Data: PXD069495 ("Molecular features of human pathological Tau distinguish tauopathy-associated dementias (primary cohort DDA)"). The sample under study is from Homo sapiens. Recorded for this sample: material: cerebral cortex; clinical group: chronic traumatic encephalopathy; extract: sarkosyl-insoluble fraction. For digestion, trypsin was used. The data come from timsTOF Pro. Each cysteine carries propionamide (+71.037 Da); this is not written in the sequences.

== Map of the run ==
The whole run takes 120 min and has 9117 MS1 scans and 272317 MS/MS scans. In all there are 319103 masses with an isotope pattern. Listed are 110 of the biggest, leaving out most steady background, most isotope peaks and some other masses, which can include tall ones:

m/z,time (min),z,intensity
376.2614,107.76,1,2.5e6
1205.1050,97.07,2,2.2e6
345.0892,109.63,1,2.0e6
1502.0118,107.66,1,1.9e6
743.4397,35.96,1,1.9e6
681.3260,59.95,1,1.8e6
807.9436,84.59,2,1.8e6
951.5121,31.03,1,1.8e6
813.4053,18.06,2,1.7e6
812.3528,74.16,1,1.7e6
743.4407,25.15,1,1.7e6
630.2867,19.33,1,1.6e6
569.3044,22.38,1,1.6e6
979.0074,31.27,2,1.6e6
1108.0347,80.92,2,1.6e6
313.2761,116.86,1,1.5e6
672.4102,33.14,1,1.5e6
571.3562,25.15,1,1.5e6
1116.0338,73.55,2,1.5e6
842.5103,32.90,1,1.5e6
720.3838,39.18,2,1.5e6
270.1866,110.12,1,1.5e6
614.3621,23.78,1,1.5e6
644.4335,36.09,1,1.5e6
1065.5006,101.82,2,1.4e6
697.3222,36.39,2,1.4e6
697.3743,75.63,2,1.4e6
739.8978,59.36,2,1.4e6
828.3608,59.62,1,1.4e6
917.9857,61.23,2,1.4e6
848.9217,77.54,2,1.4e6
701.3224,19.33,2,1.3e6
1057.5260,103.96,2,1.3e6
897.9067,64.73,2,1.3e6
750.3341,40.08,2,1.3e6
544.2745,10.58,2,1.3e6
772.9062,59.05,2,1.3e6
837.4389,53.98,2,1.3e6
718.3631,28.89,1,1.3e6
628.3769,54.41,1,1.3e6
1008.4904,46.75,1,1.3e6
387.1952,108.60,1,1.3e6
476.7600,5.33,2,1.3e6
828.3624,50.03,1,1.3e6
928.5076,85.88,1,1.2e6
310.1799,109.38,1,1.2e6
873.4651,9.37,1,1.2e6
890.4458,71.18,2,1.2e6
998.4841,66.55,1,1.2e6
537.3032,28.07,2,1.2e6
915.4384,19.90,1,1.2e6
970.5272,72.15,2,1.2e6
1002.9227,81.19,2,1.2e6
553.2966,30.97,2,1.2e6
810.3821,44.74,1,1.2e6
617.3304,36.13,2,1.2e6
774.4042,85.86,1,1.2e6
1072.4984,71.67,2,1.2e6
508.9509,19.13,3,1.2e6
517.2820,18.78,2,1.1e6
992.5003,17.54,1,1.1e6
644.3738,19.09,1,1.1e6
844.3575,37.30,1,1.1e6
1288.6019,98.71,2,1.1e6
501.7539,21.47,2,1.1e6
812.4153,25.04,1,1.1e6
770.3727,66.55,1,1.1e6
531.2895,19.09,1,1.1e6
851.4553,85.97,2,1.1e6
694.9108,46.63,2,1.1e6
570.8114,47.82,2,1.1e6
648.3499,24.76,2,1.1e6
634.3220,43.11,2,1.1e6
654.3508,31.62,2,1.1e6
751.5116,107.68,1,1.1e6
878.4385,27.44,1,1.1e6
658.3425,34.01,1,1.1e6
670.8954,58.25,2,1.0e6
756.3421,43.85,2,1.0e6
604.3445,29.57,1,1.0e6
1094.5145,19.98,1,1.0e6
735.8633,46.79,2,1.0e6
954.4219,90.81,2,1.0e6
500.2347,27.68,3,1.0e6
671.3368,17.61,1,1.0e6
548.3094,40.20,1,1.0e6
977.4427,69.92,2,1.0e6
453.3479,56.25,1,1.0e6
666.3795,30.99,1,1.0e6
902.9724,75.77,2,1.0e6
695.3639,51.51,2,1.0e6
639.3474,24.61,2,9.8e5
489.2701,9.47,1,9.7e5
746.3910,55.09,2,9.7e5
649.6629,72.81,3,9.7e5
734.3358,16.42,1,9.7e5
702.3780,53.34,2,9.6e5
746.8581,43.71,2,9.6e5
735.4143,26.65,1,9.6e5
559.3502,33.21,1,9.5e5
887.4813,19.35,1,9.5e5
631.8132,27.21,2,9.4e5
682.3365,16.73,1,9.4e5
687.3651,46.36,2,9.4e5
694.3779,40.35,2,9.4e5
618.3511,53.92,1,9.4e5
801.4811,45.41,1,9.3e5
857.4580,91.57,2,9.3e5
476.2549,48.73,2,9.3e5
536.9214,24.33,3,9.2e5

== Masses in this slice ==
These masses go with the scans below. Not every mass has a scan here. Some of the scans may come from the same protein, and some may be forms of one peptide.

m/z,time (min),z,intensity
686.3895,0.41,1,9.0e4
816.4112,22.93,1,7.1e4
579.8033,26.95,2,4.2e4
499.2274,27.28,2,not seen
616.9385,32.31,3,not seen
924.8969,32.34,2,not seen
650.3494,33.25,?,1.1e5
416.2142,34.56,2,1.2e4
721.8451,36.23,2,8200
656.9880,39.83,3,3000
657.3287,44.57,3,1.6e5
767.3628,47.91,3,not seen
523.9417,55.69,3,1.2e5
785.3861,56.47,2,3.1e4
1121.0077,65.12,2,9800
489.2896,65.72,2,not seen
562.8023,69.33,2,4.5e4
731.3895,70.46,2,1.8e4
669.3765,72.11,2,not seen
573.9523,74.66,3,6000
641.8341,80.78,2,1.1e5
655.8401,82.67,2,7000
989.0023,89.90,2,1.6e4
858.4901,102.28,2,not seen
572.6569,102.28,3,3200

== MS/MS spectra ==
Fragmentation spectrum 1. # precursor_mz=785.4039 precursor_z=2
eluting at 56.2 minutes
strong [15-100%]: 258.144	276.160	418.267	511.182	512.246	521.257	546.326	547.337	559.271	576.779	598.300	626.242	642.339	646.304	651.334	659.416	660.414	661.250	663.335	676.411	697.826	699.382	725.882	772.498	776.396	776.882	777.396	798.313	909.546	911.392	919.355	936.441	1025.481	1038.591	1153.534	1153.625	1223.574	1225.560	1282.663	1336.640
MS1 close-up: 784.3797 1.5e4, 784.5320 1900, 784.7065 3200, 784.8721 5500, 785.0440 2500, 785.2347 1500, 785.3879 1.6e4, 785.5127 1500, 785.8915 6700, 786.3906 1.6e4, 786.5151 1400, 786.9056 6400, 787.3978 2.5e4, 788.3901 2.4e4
Proposed sequence: CLEDEHLLQAISK [0.99]
Protein: Phosphatidylinositol-3,5-bisphosphate 3-phosphatase MTMR6 (MTMR6, Q9Y217)
Explained peaks: 798.313 [b6]; 772.498 [y7]; 909.546 [y8]; 911.392 [b7]; 659.416 [y6]; 776.396 [precursor-H2O 2+]; 776.882 [precursor-NH3 2+]; 1282.663 [y11]; 661.250 [b5]; 1038.591 [y9]; 1223.574 [b10]; 576.779 [b9 2+]; 546.326 [y5]; 418.267 [y4]; 1336.640 [b11]; 1153.625 [y10]; 511.182 [internal-EDEH]

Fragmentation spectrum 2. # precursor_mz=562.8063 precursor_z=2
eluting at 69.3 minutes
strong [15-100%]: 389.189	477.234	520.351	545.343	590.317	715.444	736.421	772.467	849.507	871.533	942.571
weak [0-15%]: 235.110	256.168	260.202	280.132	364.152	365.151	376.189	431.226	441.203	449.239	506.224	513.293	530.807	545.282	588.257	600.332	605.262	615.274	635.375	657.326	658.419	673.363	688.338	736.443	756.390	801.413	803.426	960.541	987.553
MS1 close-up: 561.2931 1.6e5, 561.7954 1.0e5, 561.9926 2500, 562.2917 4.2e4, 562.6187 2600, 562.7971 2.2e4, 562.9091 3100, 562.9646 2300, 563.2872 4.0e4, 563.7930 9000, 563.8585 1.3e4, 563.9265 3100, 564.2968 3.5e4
Proposed sequence: M(ox)QLTDFILK [0.99]
Protein: Large ribosomal subunit protein eL14 (RPL14, P50914)
Explained peaks: 849.507 [y7]; 736.421 [y6]; 389.189 [b3]; 520.351 [y4]; 477.234 [internal-LTDF]; 635.375 [y5]; 960.541 [y8-NH3]; 530.807 [precursor-CH4SO 2+]; 364.152 [internal-TDF]; 801.413 [b7-CH4SO]; 376.189 [internal-DFI]; 260.202 [y2]; 605.262 [b5]

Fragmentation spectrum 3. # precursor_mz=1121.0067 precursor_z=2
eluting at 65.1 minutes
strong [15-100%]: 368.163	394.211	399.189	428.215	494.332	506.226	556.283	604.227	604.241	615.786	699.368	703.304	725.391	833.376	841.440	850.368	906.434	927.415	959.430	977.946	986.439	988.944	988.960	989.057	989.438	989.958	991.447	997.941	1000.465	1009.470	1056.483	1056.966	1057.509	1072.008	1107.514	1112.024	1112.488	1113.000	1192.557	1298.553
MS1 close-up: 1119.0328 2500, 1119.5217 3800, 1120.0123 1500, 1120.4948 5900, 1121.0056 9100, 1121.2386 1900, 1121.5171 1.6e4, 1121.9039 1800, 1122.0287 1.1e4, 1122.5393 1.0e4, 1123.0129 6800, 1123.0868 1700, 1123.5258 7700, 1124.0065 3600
Proposed sequence: YEDLYAFSYNPKQNDSER isolated at M+2 [0.25]; YEDLYAFSYNPKQN(deam)DSER isolated at M+1 [0.10]
Deamidation and a 13C precursor both add about 1 Da.
Protein: Phosphatidylinositol-3,5-bisphosphate 3-phosphatase MTMR6 (MTMR6, Q9Y217), if the peptide is right
Explained peaks, taking the likeliest candidate: 989.438 [b8]; 959.430 [b16-H2O 2+]; 506.226 [y4]

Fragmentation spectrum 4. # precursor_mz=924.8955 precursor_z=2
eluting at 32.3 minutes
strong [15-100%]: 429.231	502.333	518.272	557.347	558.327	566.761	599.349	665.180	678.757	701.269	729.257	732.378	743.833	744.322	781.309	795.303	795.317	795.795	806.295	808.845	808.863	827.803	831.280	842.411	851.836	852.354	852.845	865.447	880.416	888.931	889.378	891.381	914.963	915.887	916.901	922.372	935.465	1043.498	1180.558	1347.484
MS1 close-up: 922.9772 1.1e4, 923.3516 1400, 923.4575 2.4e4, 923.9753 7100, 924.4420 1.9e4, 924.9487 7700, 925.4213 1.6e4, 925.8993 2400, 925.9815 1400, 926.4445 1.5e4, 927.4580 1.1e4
Proposed sequence: FSEMCHSSHDDLEIK [0.90]
Protein: Protein EFR3 homolog B (EFR3B, Q9Y2G0)
Explained peaks: 915.887 [precursor-H2O 2+]; 806.295 [b6]; 851.836 [b14 2+]; 795.303 [b13 2+]; 1180.558 [y10]; 1347.484 [b11]; 732.378 [y6]; 1043.498 [y9]

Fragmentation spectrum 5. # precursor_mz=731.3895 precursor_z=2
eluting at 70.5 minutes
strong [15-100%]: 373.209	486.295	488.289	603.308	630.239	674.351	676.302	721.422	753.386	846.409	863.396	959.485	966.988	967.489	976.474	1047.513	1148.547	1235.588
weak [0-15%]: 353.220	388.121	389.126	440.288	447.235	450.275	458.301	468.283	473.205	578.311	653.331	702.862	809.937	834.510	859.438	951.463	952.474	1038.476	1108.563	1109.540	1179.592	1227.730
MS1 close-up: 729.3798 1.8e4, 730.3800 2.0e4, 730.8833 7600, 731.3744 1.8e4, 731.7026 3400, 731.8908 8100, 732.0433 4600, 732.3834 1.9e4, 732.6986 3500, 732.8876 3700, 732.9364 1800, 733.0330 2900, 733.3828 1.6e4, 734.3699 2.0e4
Proposed sequence: LLSTALMEDAEIR [0.99]
Protein: Protein EFR3 homolog B (EFR3B, Q9Y2G0)
Explained peaks: 863.396 [y7]; 976.474 [y8]; 1235.588 [y11]; 1047.513 [y9]; 486.295 [b5]; 603.308 [y5]; 488.289 [y4]; 373.209 [internal-LSTA]; 1148.547 [y10]; 468.283 [b5-H2O]

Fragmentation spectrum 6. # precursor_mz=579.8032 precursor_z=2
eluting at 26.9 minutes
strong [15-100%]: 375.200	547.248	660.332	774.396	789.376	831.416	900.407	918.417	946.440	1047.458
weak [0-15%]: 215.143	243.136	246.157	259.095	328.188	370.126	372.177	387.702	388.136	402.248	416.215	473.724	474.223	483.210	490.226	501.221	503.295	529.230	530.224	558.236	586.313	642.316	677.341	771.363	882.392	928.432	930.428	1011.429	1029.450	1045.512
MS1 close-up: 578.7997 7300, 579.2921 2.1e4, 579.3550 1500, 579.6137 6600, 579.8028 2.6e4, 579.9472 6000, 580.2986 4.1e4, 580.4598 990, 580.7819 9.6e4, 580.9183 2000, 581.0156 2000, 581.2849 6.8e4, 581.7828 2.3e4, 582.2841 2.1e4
Proposed sequence: LVDGPCTQVR [0.99]
Protein: Large ribosomal subunit protein eL14 (RPL14, P50914)
Explained peaks: 946.440 [y8]; 831.416 [y7]; 774.396 [y6]; 503.295 [y4]; 677.341 [y5]; 387.702 [y6 2+]; 1045.512 [y9]; 928.432 [y8-H2O]; 416.215 [y7 2+]; 402.248 [y3]; 474.223 [y8 2+ isotope]; 328.188 [b3]; 473.724 [y8 2+]

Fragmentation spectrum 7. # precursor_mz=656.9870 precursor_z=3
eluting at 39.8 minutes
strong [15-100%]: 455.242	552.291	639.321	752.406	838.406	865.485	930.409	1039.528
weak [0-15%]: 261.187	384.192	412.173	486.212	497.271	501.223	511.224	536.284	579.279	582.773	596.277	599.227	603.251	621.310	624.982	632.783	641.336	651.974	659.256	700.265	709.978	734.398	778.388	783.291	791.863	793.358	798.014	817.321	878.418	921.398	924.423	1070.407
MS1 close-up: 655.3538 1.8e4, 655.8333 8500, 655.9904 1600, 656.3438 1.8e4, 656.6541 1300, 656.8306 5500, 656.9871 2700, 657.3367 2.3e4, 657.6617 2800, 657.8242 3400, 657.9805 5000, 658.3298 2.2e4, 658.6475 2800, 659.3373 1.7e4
Proposed sequence: VNNGGCSNLCLLSPGGGHK [0.90]
Protein: Prolow-density lipoprotein receptor-related protein 1 (LRP1, Q07954)
Explained peaks: 639.321 [y7]; 865.485 [y9]; 552.291 [y6]; 752.406 [y8]; 1039.528 [y10]; 455.242 [y5]; 930.409 [b9]; 817.321 [b8]; 621.310 [y7-H2O]; 599.227 [b6-NH3]; 734.398 [y8-H2O]; 878.418 [y17 2+]

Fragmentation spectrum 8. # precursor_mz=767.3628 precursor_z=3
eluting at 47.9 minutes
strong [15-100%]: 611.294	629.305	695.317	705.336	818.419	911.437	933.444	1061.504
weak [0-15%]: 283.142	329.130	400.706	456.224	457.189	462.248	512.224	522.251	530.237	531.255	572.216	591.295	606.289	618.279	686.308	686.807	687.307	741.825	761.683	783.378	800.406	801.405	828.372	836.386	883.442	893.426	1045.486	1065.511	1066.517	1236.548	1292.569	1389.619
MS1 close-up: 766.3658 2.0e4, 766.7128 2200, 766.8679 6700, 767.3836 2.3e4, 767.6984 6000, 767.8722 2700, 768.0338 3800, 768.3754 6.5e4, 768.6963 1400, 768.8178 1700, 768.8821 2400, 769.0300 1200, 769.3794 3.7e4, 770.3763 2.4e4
Proposed sequence: SGFHTVPGQPGCQDINECLR [0.99]
Protein: Prolow-density lipoprotein receptor-related protein 1 (LRP1, Q07954)
Explained peaks: 695.317 [y11 2+]; 911.437 [b9]; 629.305 [b6]; 705.336 [y5]; 611.294 [b6-H2O]; 933.444 [y7]; 1061.504 [y8]; 818.419 [y6]; 572.216 [internal-PGCQD]; 591.295 [y4]; 687.307 [y11-NH3 2+ isotope]; 530.237 [b5]; 836.386 [y14 2+]; 783.378 [b8]; 686.807 [y11-NH3 2+]; 456.224 [b9 2+]; 618.279 [y9 2+]; 1389.619 [y11]; 457.189 [internal-QPGC]; 462.248 [y3]; 400.706 [y6-H2O 2+]; 531.255 [y8 2+]; 512.224 [b5-H2O]; 1292.569 [y10]; 1066.517 [b11 isotope]; 893.426 [b9-H2O]; 883.442 [a9]; 1065.511 [b11]; 761.683 [precursor-NH3 3+]; 801.405 [y6-H2O isotope]; 800.406 [y6-H2O]; 329.130 [internal-PGC]; 686.308 [y11-H2O 2+]; 283.142 [internal-PGQ]; 741.825 [b14 2+]; 522.251 [y8-H2O 2+]

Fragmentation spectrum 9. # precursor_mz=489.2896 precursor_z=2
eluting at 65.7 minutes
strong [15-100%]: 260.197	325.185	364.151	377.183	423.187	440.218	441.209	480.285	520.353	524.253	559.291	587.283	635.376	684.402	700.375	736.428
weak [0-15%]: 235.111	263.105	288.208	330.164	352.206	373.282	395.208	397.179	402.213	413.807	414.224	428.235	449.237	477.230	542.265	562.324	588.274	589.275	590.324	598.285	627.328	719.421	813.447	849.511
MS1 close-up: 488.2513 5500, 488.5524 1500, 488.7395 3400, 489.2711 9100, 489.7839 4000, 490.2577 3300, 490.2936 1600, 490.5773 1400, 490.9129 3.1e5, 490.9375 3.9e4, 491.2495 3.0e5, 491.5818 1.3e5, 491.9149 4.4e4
Compared with scan 2, this peptide measures about 147.03 Da lighter. The peaks in common include scan 2's y2, y4, y5, y6 and y7.
Proposed sequence: QLTDFILK [0.99]
Protein: Large ribosomal subunit protein eL14 (RPL14, P50914)
Explained peaks: 587.283 [b5-H2O]; 736.428 [y6]; 635.376 [y5]; 440.218 [b4-H2O]; 700.375 [b6-H2O]; 520.353 [y4]; 480.285 [precursor-H2O 2+]; 364.151 [internal-TDF]; 260.197 [y2]; 325.185 [b3-H2O]; 849.511 [y7]; 330.164 [internal-LTD]; 813.447 [b7-H2O]; 588.274 [b5-NH3]; 263.105 [internal-DF]; 373.282 [y3]

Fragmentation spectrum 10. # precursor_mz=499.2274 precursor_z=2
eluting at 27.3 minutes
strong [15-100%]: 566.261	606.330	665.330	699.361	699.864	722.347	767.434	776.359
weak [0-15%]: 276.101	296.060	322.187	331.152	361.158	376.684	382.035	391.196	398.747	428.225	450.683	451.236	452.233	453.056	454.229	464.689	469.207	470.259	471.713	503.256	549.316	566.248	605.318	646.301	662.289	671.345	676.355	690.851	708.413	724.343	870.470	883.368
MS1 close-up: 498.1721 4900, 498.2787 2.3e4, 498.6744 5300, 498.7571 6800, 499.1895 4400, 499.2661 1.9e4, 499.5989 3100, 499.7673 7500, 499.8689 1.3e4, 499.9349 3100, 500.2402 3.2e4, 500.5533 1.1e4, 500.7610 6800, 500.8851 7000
Proposed sequence: TCGVDEFR [0.99]
Protein: Prolow-density lipoprotein receptor-related protein 1 (LRP1, Q07954)
Explained peaks: 722.347 [y6]; 566.261 [y4]; 665.330 [y5]; 322.187 [y2]; 276.101 [b2]; 451.236 [y3]

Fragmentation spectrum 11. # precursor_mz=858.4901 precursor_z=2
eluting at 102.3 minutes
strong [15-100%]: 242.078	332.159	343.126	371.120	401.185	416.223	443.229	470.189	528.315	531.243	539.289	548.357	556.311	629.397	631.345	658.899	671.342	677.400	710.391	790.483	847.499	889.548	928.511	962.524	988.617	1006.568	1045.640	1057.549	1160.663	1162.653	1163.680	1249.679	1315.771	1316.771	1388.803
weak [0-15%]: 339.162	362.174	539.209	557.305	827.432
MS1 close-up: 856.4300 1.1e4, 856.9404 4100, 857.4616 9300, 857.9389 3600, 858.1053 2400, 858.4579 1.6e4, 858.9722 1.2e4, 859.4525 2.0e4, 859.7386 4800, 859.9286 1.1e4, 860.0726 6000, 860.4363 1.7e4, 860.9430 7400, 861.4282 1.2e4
Proposed sequence: LSQNLDGVVIELLFR [0.99]
Protein: Protein EFR3 homolog B (EFR3B, Q9Y2G0)
Explained peaks: 889.548 [y7]; 1160.663 [y10]; 1045.640 [y9]; 790.483 [y6]; 548.357 [y4]; 677.400 [y5]; 528.315 [a5]; 988.617 [y8]; 556.311 [b5]; 443.229 [b4]; 671.342 [b6]; 539.289 [b5-NH3]; 827.432 [b8]

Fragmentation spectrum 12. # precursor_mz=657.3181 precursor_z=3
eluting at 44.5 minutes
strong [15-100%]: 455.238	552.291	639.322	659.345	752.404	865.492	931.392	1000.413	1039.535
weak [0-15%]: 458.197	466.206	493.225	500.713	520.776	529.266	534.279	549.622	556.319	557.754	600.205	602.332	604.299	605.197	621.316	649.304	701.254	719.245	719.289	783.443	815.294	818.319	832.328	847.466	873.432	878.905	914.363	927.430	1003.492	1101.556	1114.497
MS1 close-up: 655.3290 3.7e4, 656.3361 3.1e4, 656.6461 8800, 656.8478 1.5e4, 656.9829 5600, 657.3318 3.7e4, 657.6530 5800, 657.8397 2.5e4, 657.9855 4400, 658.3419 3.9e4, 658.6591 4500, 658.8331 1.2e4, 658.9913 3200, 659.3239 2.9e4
Relative to scan 7, the neutral mass is about 0.99 Da heavier. Recurring here: scan 7's y5, y6, y7, y8, y9 and y10. Shifted by that mass, divided by the ion's charge: that scan's b8 to 818.319, b9 to 931.392, y17 2+ to 878.905.
Proposed sequence: VNN(deam)GGCSNLCLLSPGGGHK [0.75]; VNNGGCSN(deam)LCLLSPGGGHK [0.05]
Too few site-determining ions to place the modification firmly.
Protein: Prolow-density lipoprotein receptor-related protein 1 (LRP1, Q07954), if the peptide is right
Explained peaks, taking the likeliest candidate: 639.322 [y7]; 552.291 [y6]; 752.404 [y8]; 865.492 [y9]; 1039.535 [y10]; 931.392 [b9]; 455.238 [y5]; 878.905 [y17 2+]; 621.316 [y7-H2O]; 818.319 [b8]; 600.205 [b6-NH3]; 914.363 [b9-NH3]; 927.430 [y18-NH3 2+]

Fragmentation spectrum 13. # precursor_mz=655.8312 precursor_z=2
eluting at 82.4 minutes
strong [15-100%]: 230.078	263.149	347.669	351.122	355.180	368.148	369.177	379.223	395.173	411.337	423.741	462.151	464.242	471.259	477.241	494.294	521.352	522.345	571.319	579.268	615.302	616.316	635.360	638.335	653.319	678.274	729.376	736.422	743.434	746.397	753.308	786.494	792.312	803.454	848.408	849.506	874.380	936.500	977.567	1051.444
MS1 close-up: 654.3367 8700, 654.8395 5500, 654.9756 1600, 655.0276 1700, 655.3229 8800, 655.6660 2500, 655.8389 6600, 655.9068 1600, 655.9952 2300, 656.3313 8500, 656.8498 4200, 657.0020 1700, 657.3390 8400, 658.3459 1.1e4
Proposed sequence: (fo)-CMQLTDFILK [0.40]
Protein: Large ribosomal subunit protein eL14 (RPL14, P50914), if the peptide is right
Explained peaks: 736.422 [y6]; 977.567 [y8]; 849.506 [y7]; 462.151 [b3]; 1051.444 [b8]

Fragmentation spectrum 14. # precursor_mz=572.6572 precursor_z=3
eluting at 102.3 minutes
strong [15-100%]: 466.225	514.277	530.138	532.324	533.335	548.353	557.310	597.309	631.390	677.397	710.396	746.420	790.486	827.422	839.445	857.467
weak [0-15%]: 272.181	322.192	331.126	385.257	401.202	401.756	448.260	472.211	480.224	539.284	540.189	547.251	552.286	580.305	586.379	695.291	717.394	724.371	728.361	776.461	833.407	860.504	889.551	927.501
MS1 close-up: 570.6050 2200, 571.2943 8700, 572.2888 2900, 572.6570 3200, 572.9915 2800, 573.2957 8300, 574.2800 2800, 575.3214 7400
Same neutral mass as scan 11, in a different charge state and at about the same time. Shared peaks include that scan's b8, y4, y5, y6 and y7.
Proposed sequence: LSQNLDGVVIELLFR [0.90]
Protein: Protein EFR3 homolog B (EFR3B, Q9Y2G0)
Explained peaks: 677.397 [y5]; 790.486 [y6]; 827.422 [b8]; 548.353 [y4]; 889.551 [y7]; 539.284 [b5-NH3]; 728.361 [b7]; 322.192 [y2]

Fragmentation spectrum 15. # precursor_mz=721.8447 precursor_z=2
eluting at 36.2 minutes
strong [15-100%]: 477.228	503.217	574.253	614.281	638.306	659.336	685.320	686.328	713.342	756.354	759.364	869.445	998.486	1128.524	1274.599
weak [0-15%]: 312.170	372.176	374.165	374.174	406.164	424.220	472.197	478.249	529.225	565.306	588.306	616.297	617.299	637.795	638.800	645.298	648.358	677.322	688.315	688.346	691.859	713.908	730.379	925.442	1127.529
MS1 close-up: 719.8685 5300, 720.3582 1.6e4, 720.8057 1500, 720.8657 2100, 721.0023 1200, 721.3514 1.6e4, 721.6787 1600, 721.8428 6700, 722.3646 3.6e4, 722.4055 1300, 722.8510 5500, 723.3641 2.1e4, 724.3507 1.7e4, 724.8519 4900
Proposed sequence: APFEEIAAHCGAR [0.99]
Protein: Protein EFR3 homolog B (EFR3B, Q9Y2G0)
Explained peaks: 756.354 [y7]; 686.328 [y12 2+]; 869.445 [y8]; 685.320 [y6]; 614.281 [y5]; 477.228 [y4]; 998.486 [y9]; 574.253 [b5]; 1274.599 [y11]; 713.342 [precursor-NH3 2+]; 503.217 [internal-PFEE]; 1127.529 [y10]; 677.322 [y12-H2O 2+]; 406.164 [internal-FEE]; 616.297 [internal-PFEEI]; 374.174 [internal-PFE]; 637.795 [y11 2+]; 372.176 [internal-EEI]

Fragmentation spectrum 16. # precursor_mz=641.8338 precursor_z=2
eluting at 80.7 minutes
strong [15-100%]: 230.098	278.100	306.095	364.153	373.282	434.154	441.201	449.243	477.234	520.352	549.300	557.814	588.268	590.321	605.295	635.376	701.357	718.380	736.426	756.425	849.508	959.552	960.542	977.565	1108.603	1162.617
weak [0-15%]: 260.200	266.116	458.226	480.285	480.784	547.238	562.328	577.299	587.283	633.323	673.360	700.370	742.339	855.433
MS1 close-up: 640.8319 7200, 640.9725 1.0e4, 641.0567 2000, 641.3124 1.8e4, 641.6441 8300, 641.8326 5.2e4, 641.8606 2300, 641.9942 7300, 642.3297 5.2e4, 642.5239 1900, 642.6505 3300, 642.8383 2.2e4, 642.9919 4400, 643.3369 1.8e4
Against scan 9, the neutral mass is about 305.09 Da heavier. The peaks in common include scan 9's y2, y3, y4, y5, y6 and y7.
Proposed sequence: CMQLTDFILK [0.99]
Protein: Large ribosomal subunit protein eL14 (RPL14, P50914)
Explained peaks: 736.426 [y6]; 849.508 [y7]; 977.565 [y8]; 434.154 [b3]; 960.542 [y8-NH3]; 520.352 [y4]; 635.376 [y5]; 278.100 [a2]; 306.095 [b2]; 477.234 [internal-LTDF]; 1108.603 [y9]; 373.282 [y3]; 959.552 [y8-H2O]; 364.153 [internal-TDF]; 260.200 [y2]; 458.226 [internal-QLTD]; 547.238 [b4]; 633.323 [precursor-NH3 2+]; 480.285 [y8-H2O 2+]

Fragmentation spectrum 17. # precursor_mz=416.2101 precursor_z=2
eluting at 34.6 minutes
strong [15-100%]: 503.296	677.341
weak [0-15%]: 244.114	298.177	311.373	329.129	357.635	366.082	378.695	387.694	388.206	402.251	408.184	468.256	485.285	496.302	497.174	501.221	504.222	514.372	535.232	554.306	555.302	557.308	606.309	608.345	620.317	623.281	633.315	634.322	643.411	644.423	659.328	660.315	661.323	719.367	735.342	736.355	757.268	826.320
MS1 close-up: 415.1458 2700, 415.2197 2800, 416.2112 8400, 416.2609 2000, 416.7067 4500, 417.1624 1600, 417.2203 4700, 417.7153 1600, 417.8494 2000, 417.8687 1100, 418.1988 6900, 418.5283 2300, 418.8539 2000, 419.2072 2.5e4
Compared with scan 6, the neutral mass is about 327.19 Da lighter. The peaks in common include scan 6's y3, y4 and y5.
Proposed sequence: GPCTQVR [0.95]
Protein: Large ribosomal subunit protein eL14 (RPL14, P50914)
Explained peaks: 677.341 [y5]; 503.296 [y4]; 402.251 [y3]; 485.285 [y4-H2O]; 329.129 [b3]; 660.315 [y5-NH3]; 378.695 [y6-H2O 2+]; 659.328 [y5-H2O]

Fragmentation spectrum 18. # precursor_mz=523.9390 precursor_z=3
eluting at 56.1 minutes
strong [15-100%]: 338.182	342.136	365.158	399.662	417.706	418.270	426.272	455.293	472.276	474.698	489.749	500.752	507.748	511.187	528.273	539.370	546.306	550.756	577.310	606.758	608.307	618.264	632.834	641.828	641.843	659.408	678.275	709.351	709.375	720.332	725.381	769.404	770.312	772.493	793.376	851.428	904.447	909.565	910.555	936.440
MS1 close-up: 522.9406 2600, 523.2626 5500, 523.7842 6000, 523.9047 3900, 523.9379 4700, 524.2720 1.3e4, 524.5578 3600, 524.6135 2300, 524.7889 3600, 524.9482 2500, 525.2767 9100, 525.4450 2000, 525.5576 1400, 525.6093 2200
Same neutral mass as scan 1, at another charge and at about the same time. The peaks in common include scan 1's y4, y6, y7 and y8.
Proposed sequence: CLEDEHLLQAISK [0.99]
Protein: Phosphatidylinositol-3,5-bisphosphate 3-phosphatase MTMR6 (MTMR6, Q9Y217)
Explained peaks: 659.408 [y6]; 772.493 [y7]; 418.270 [y4]; 577.310 [y10 2+]; 641.843 [y11 2+]; 632.834 [y11-H2O 2+]; 399.662 [b6 2+]; 511.187 [internal-EDEH]; 909.565 [y8]; 426.272 [internal-LLQA]

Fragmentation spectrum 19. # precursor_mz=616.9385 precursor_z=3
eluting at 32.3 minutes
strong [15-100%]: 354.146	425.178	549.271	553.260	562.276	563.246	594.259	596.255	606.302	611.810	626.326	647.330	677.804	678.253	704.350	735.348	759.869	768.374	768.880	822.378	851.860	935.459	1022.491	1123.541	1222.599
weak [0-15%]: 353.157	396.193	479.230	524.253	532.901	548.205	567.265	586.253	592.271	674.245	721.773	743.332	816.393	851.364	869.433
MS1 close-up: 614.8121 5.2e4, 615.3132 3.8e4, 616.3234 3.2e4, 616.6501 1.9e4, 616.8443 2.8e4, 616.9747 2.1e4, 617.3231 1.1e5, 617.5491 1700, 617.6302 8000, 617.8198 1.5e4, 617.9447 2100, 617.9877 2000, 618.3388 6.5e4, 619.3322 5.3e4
Proposed sequence: FSEMCHSSHDDLEIK [0.90]
Protein: Protein EFR3 homolog B (EFR3B, Q9Y2G0)
Explained peaks: 851.860 [b14 2+]; 677.804 [y11 2+]; 869.433 [y7]; 851.364 [y14 2+]; 674.245 [b11 2+]; 721.773 [b12-H2O 2+]; 743.332 [y12 2+]

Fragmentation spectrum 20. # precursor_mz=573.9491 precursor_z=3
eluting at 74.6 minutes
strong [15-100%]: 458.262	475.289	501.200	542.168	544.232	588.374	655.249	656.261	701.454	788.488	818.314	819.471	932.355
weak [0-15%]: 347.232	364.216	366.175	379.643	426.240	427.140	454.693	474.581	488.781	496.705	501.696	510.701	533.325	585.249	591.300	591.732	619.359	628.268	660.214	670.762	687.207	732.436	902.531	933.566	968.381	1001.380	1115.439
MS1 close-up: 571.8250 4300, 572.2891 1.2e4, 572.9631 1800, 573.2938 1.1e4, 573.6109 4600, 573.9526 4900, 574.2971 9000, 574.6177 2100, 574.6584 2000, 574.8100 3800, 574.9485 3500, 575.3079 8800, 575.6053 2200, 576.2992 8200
Proposed sequence: DCHDIYNSLLQLSK [0.99]
Protein: Phosphatidylinositol-3,5-bisphosphate 3-phosphatase MTMR6 (MTMR6, Q9Y217)
Explained peaks: 588.374 [y5]; 655.249 [b5]; 542.168 [b4]; 818.314 [b6]; 701.454 [y6]; 788.488 [y7]; 932.355 [b7]; 458.262 [y4-NH3]; 475.289 [y4]; 902.531 [y8]; 347.232 [y3]; 1001.380 [b8-H2O]; 427.140 [b3]; 1115.439 [b9-NH3]; 366.175 [internal-HDI]

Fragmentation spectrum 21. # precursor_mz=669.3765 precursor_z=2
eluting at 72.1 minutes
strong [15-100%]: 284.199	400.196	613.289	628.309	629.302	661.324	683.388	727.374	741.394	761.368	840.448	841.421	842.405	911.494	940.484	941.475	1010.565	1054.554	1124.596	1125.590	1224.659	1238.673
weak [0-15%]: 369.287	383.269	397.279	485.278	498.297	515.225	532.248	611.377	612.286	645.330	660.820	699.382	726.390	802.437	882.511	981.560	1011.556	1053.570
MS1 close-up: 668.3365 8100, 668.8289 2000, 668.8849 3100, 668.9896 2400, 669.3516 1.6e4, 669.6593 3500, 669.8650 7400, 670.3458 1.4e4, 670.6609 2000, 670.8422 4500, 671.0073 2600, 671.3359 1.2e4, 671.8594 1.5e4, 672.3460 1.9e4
Proposed sequence: unassigned

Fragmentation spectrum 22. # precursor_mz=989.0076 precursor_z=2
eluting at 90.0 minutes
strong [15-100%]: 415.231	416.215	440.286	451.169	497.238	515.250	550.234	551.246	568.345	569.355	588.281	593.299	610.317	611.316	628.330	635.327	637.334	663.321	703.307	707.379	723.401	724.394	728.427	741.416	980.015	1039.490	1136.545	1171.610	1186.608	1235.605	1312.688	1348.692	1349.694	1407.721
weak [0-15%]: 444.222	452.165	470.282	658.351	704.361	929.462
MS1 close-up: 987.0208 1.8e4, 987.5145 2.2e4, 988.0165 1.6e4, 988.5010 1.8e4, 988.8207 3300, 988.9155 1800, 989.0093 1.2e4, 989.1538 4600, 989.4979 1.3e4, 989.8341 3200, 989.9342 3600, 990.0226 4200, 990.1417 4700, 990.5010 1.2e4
Proposed sequence: TSQVCSLGSLLLDSYYR isolated at M+1 [0.65]
Protein: Phosphatidylinositol-3,5-bisphosphate 3-phosphatase MTMR6 (MTMR6, Q9Y217), if the peptide is right
Explained peaks: 1186.608 [y10]; 703.307 [y5]; 588.281 [y4]; 416.215 [b4]; 929.462 [y7]

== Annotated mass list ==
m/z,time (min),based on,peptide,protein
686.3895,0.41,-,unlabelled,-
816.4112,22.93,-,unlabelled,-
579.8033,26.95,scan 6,LVDGPCTQVR,RPL14
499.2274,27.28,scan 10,TCGVDEFR,LRP1
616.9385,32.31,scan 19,FSEMCHSSHDDLEIK,EFR3B
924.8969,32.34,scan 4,FSEMCHSSHDDLEIK,EFR3B
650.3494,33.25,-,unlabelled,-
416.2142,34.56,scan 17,GPCTQVR,RPL14
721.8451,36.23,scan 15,APFEEIAAHCGAR,EFR3B
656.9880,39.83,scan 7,VNNGGCSNLCLLSPGGGHK,LRP1
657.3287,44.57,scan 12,VNN(deam)GGCSNLCLLSPGGGHK (uncertain),"LRP1, if the peptide is right"
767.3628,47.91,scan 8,SGFHTVPGQPGCQDINECLR,LRP1
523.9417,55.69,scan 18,CLEDEHLLQAISK,MTMR6
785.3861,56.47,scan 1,CLEDEHLLQAISK,MTMR6
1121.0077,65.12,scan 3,YEDLYAFSYNPKQNDSER isolated at M+2 (only a guess),"MTMR6, if the peptide is right"
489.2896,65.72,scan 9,QLTDFILK,RPL14
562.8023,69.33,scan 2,M(ox)QLTDFILK,RPL14
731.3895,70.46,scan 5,LLSTALMEDAEIR,EFR3B
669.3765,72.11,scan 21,unlabelled,-
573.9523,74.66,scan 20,DCHDIYNSLLQLSK,MTMR6
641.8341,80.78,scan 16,CMQLTDFILK,RPL14
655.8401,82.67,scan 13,(fo)-CMQLTDFILK (only a guess),"RPL14, if the peptide is right"
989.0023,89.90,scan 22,TSQVCSLGSLLLDSYYR isolated at M+1 (uncertain),"MTMR6, if the peptide is right"
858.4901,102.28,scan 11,LSQNLDGVVIELLFR,EFR3B
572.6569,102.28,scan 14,LSQNLDGVVIELLFR,EFR3B

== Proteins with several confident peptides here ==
- Scans 1, 18 and 20: 2 peptides of Phosphatidylinositol-3,5-bisphosphate 3-phosphatase MTMR6 (MTMR6, Q9Y217). These scans cover residues 87-100 and 214-226 of its 621 residues. Scans 3 and 22 may belong here too.
- Scans 2, 6, 9, 16 and 17: 5 peptides of Large ribosomal subunit protein eL14 (RPL14, P50914). These scans cover residues 37-46 and 54-63 of its 215 residues. Scan 13 may belong here too.
- Scans 4, 5, 11, 14, 15 and 19: 4 peptides of Protein EFR3 homolog B (EFR3B, Q9Y2G0). These scans cover residues 146-160, 459-471, 642-656 and 754-766 of its 817 residues.
- Scans 7, 8 and 10: 3 peptides of Prolow-density lipoprotein receptor-related protein 1 (LRP1, Q07954). These scans cover residues 3296-3314, 3493-3500 and 3811-3830 of its 4544 residues. Scan 12 may belong here too.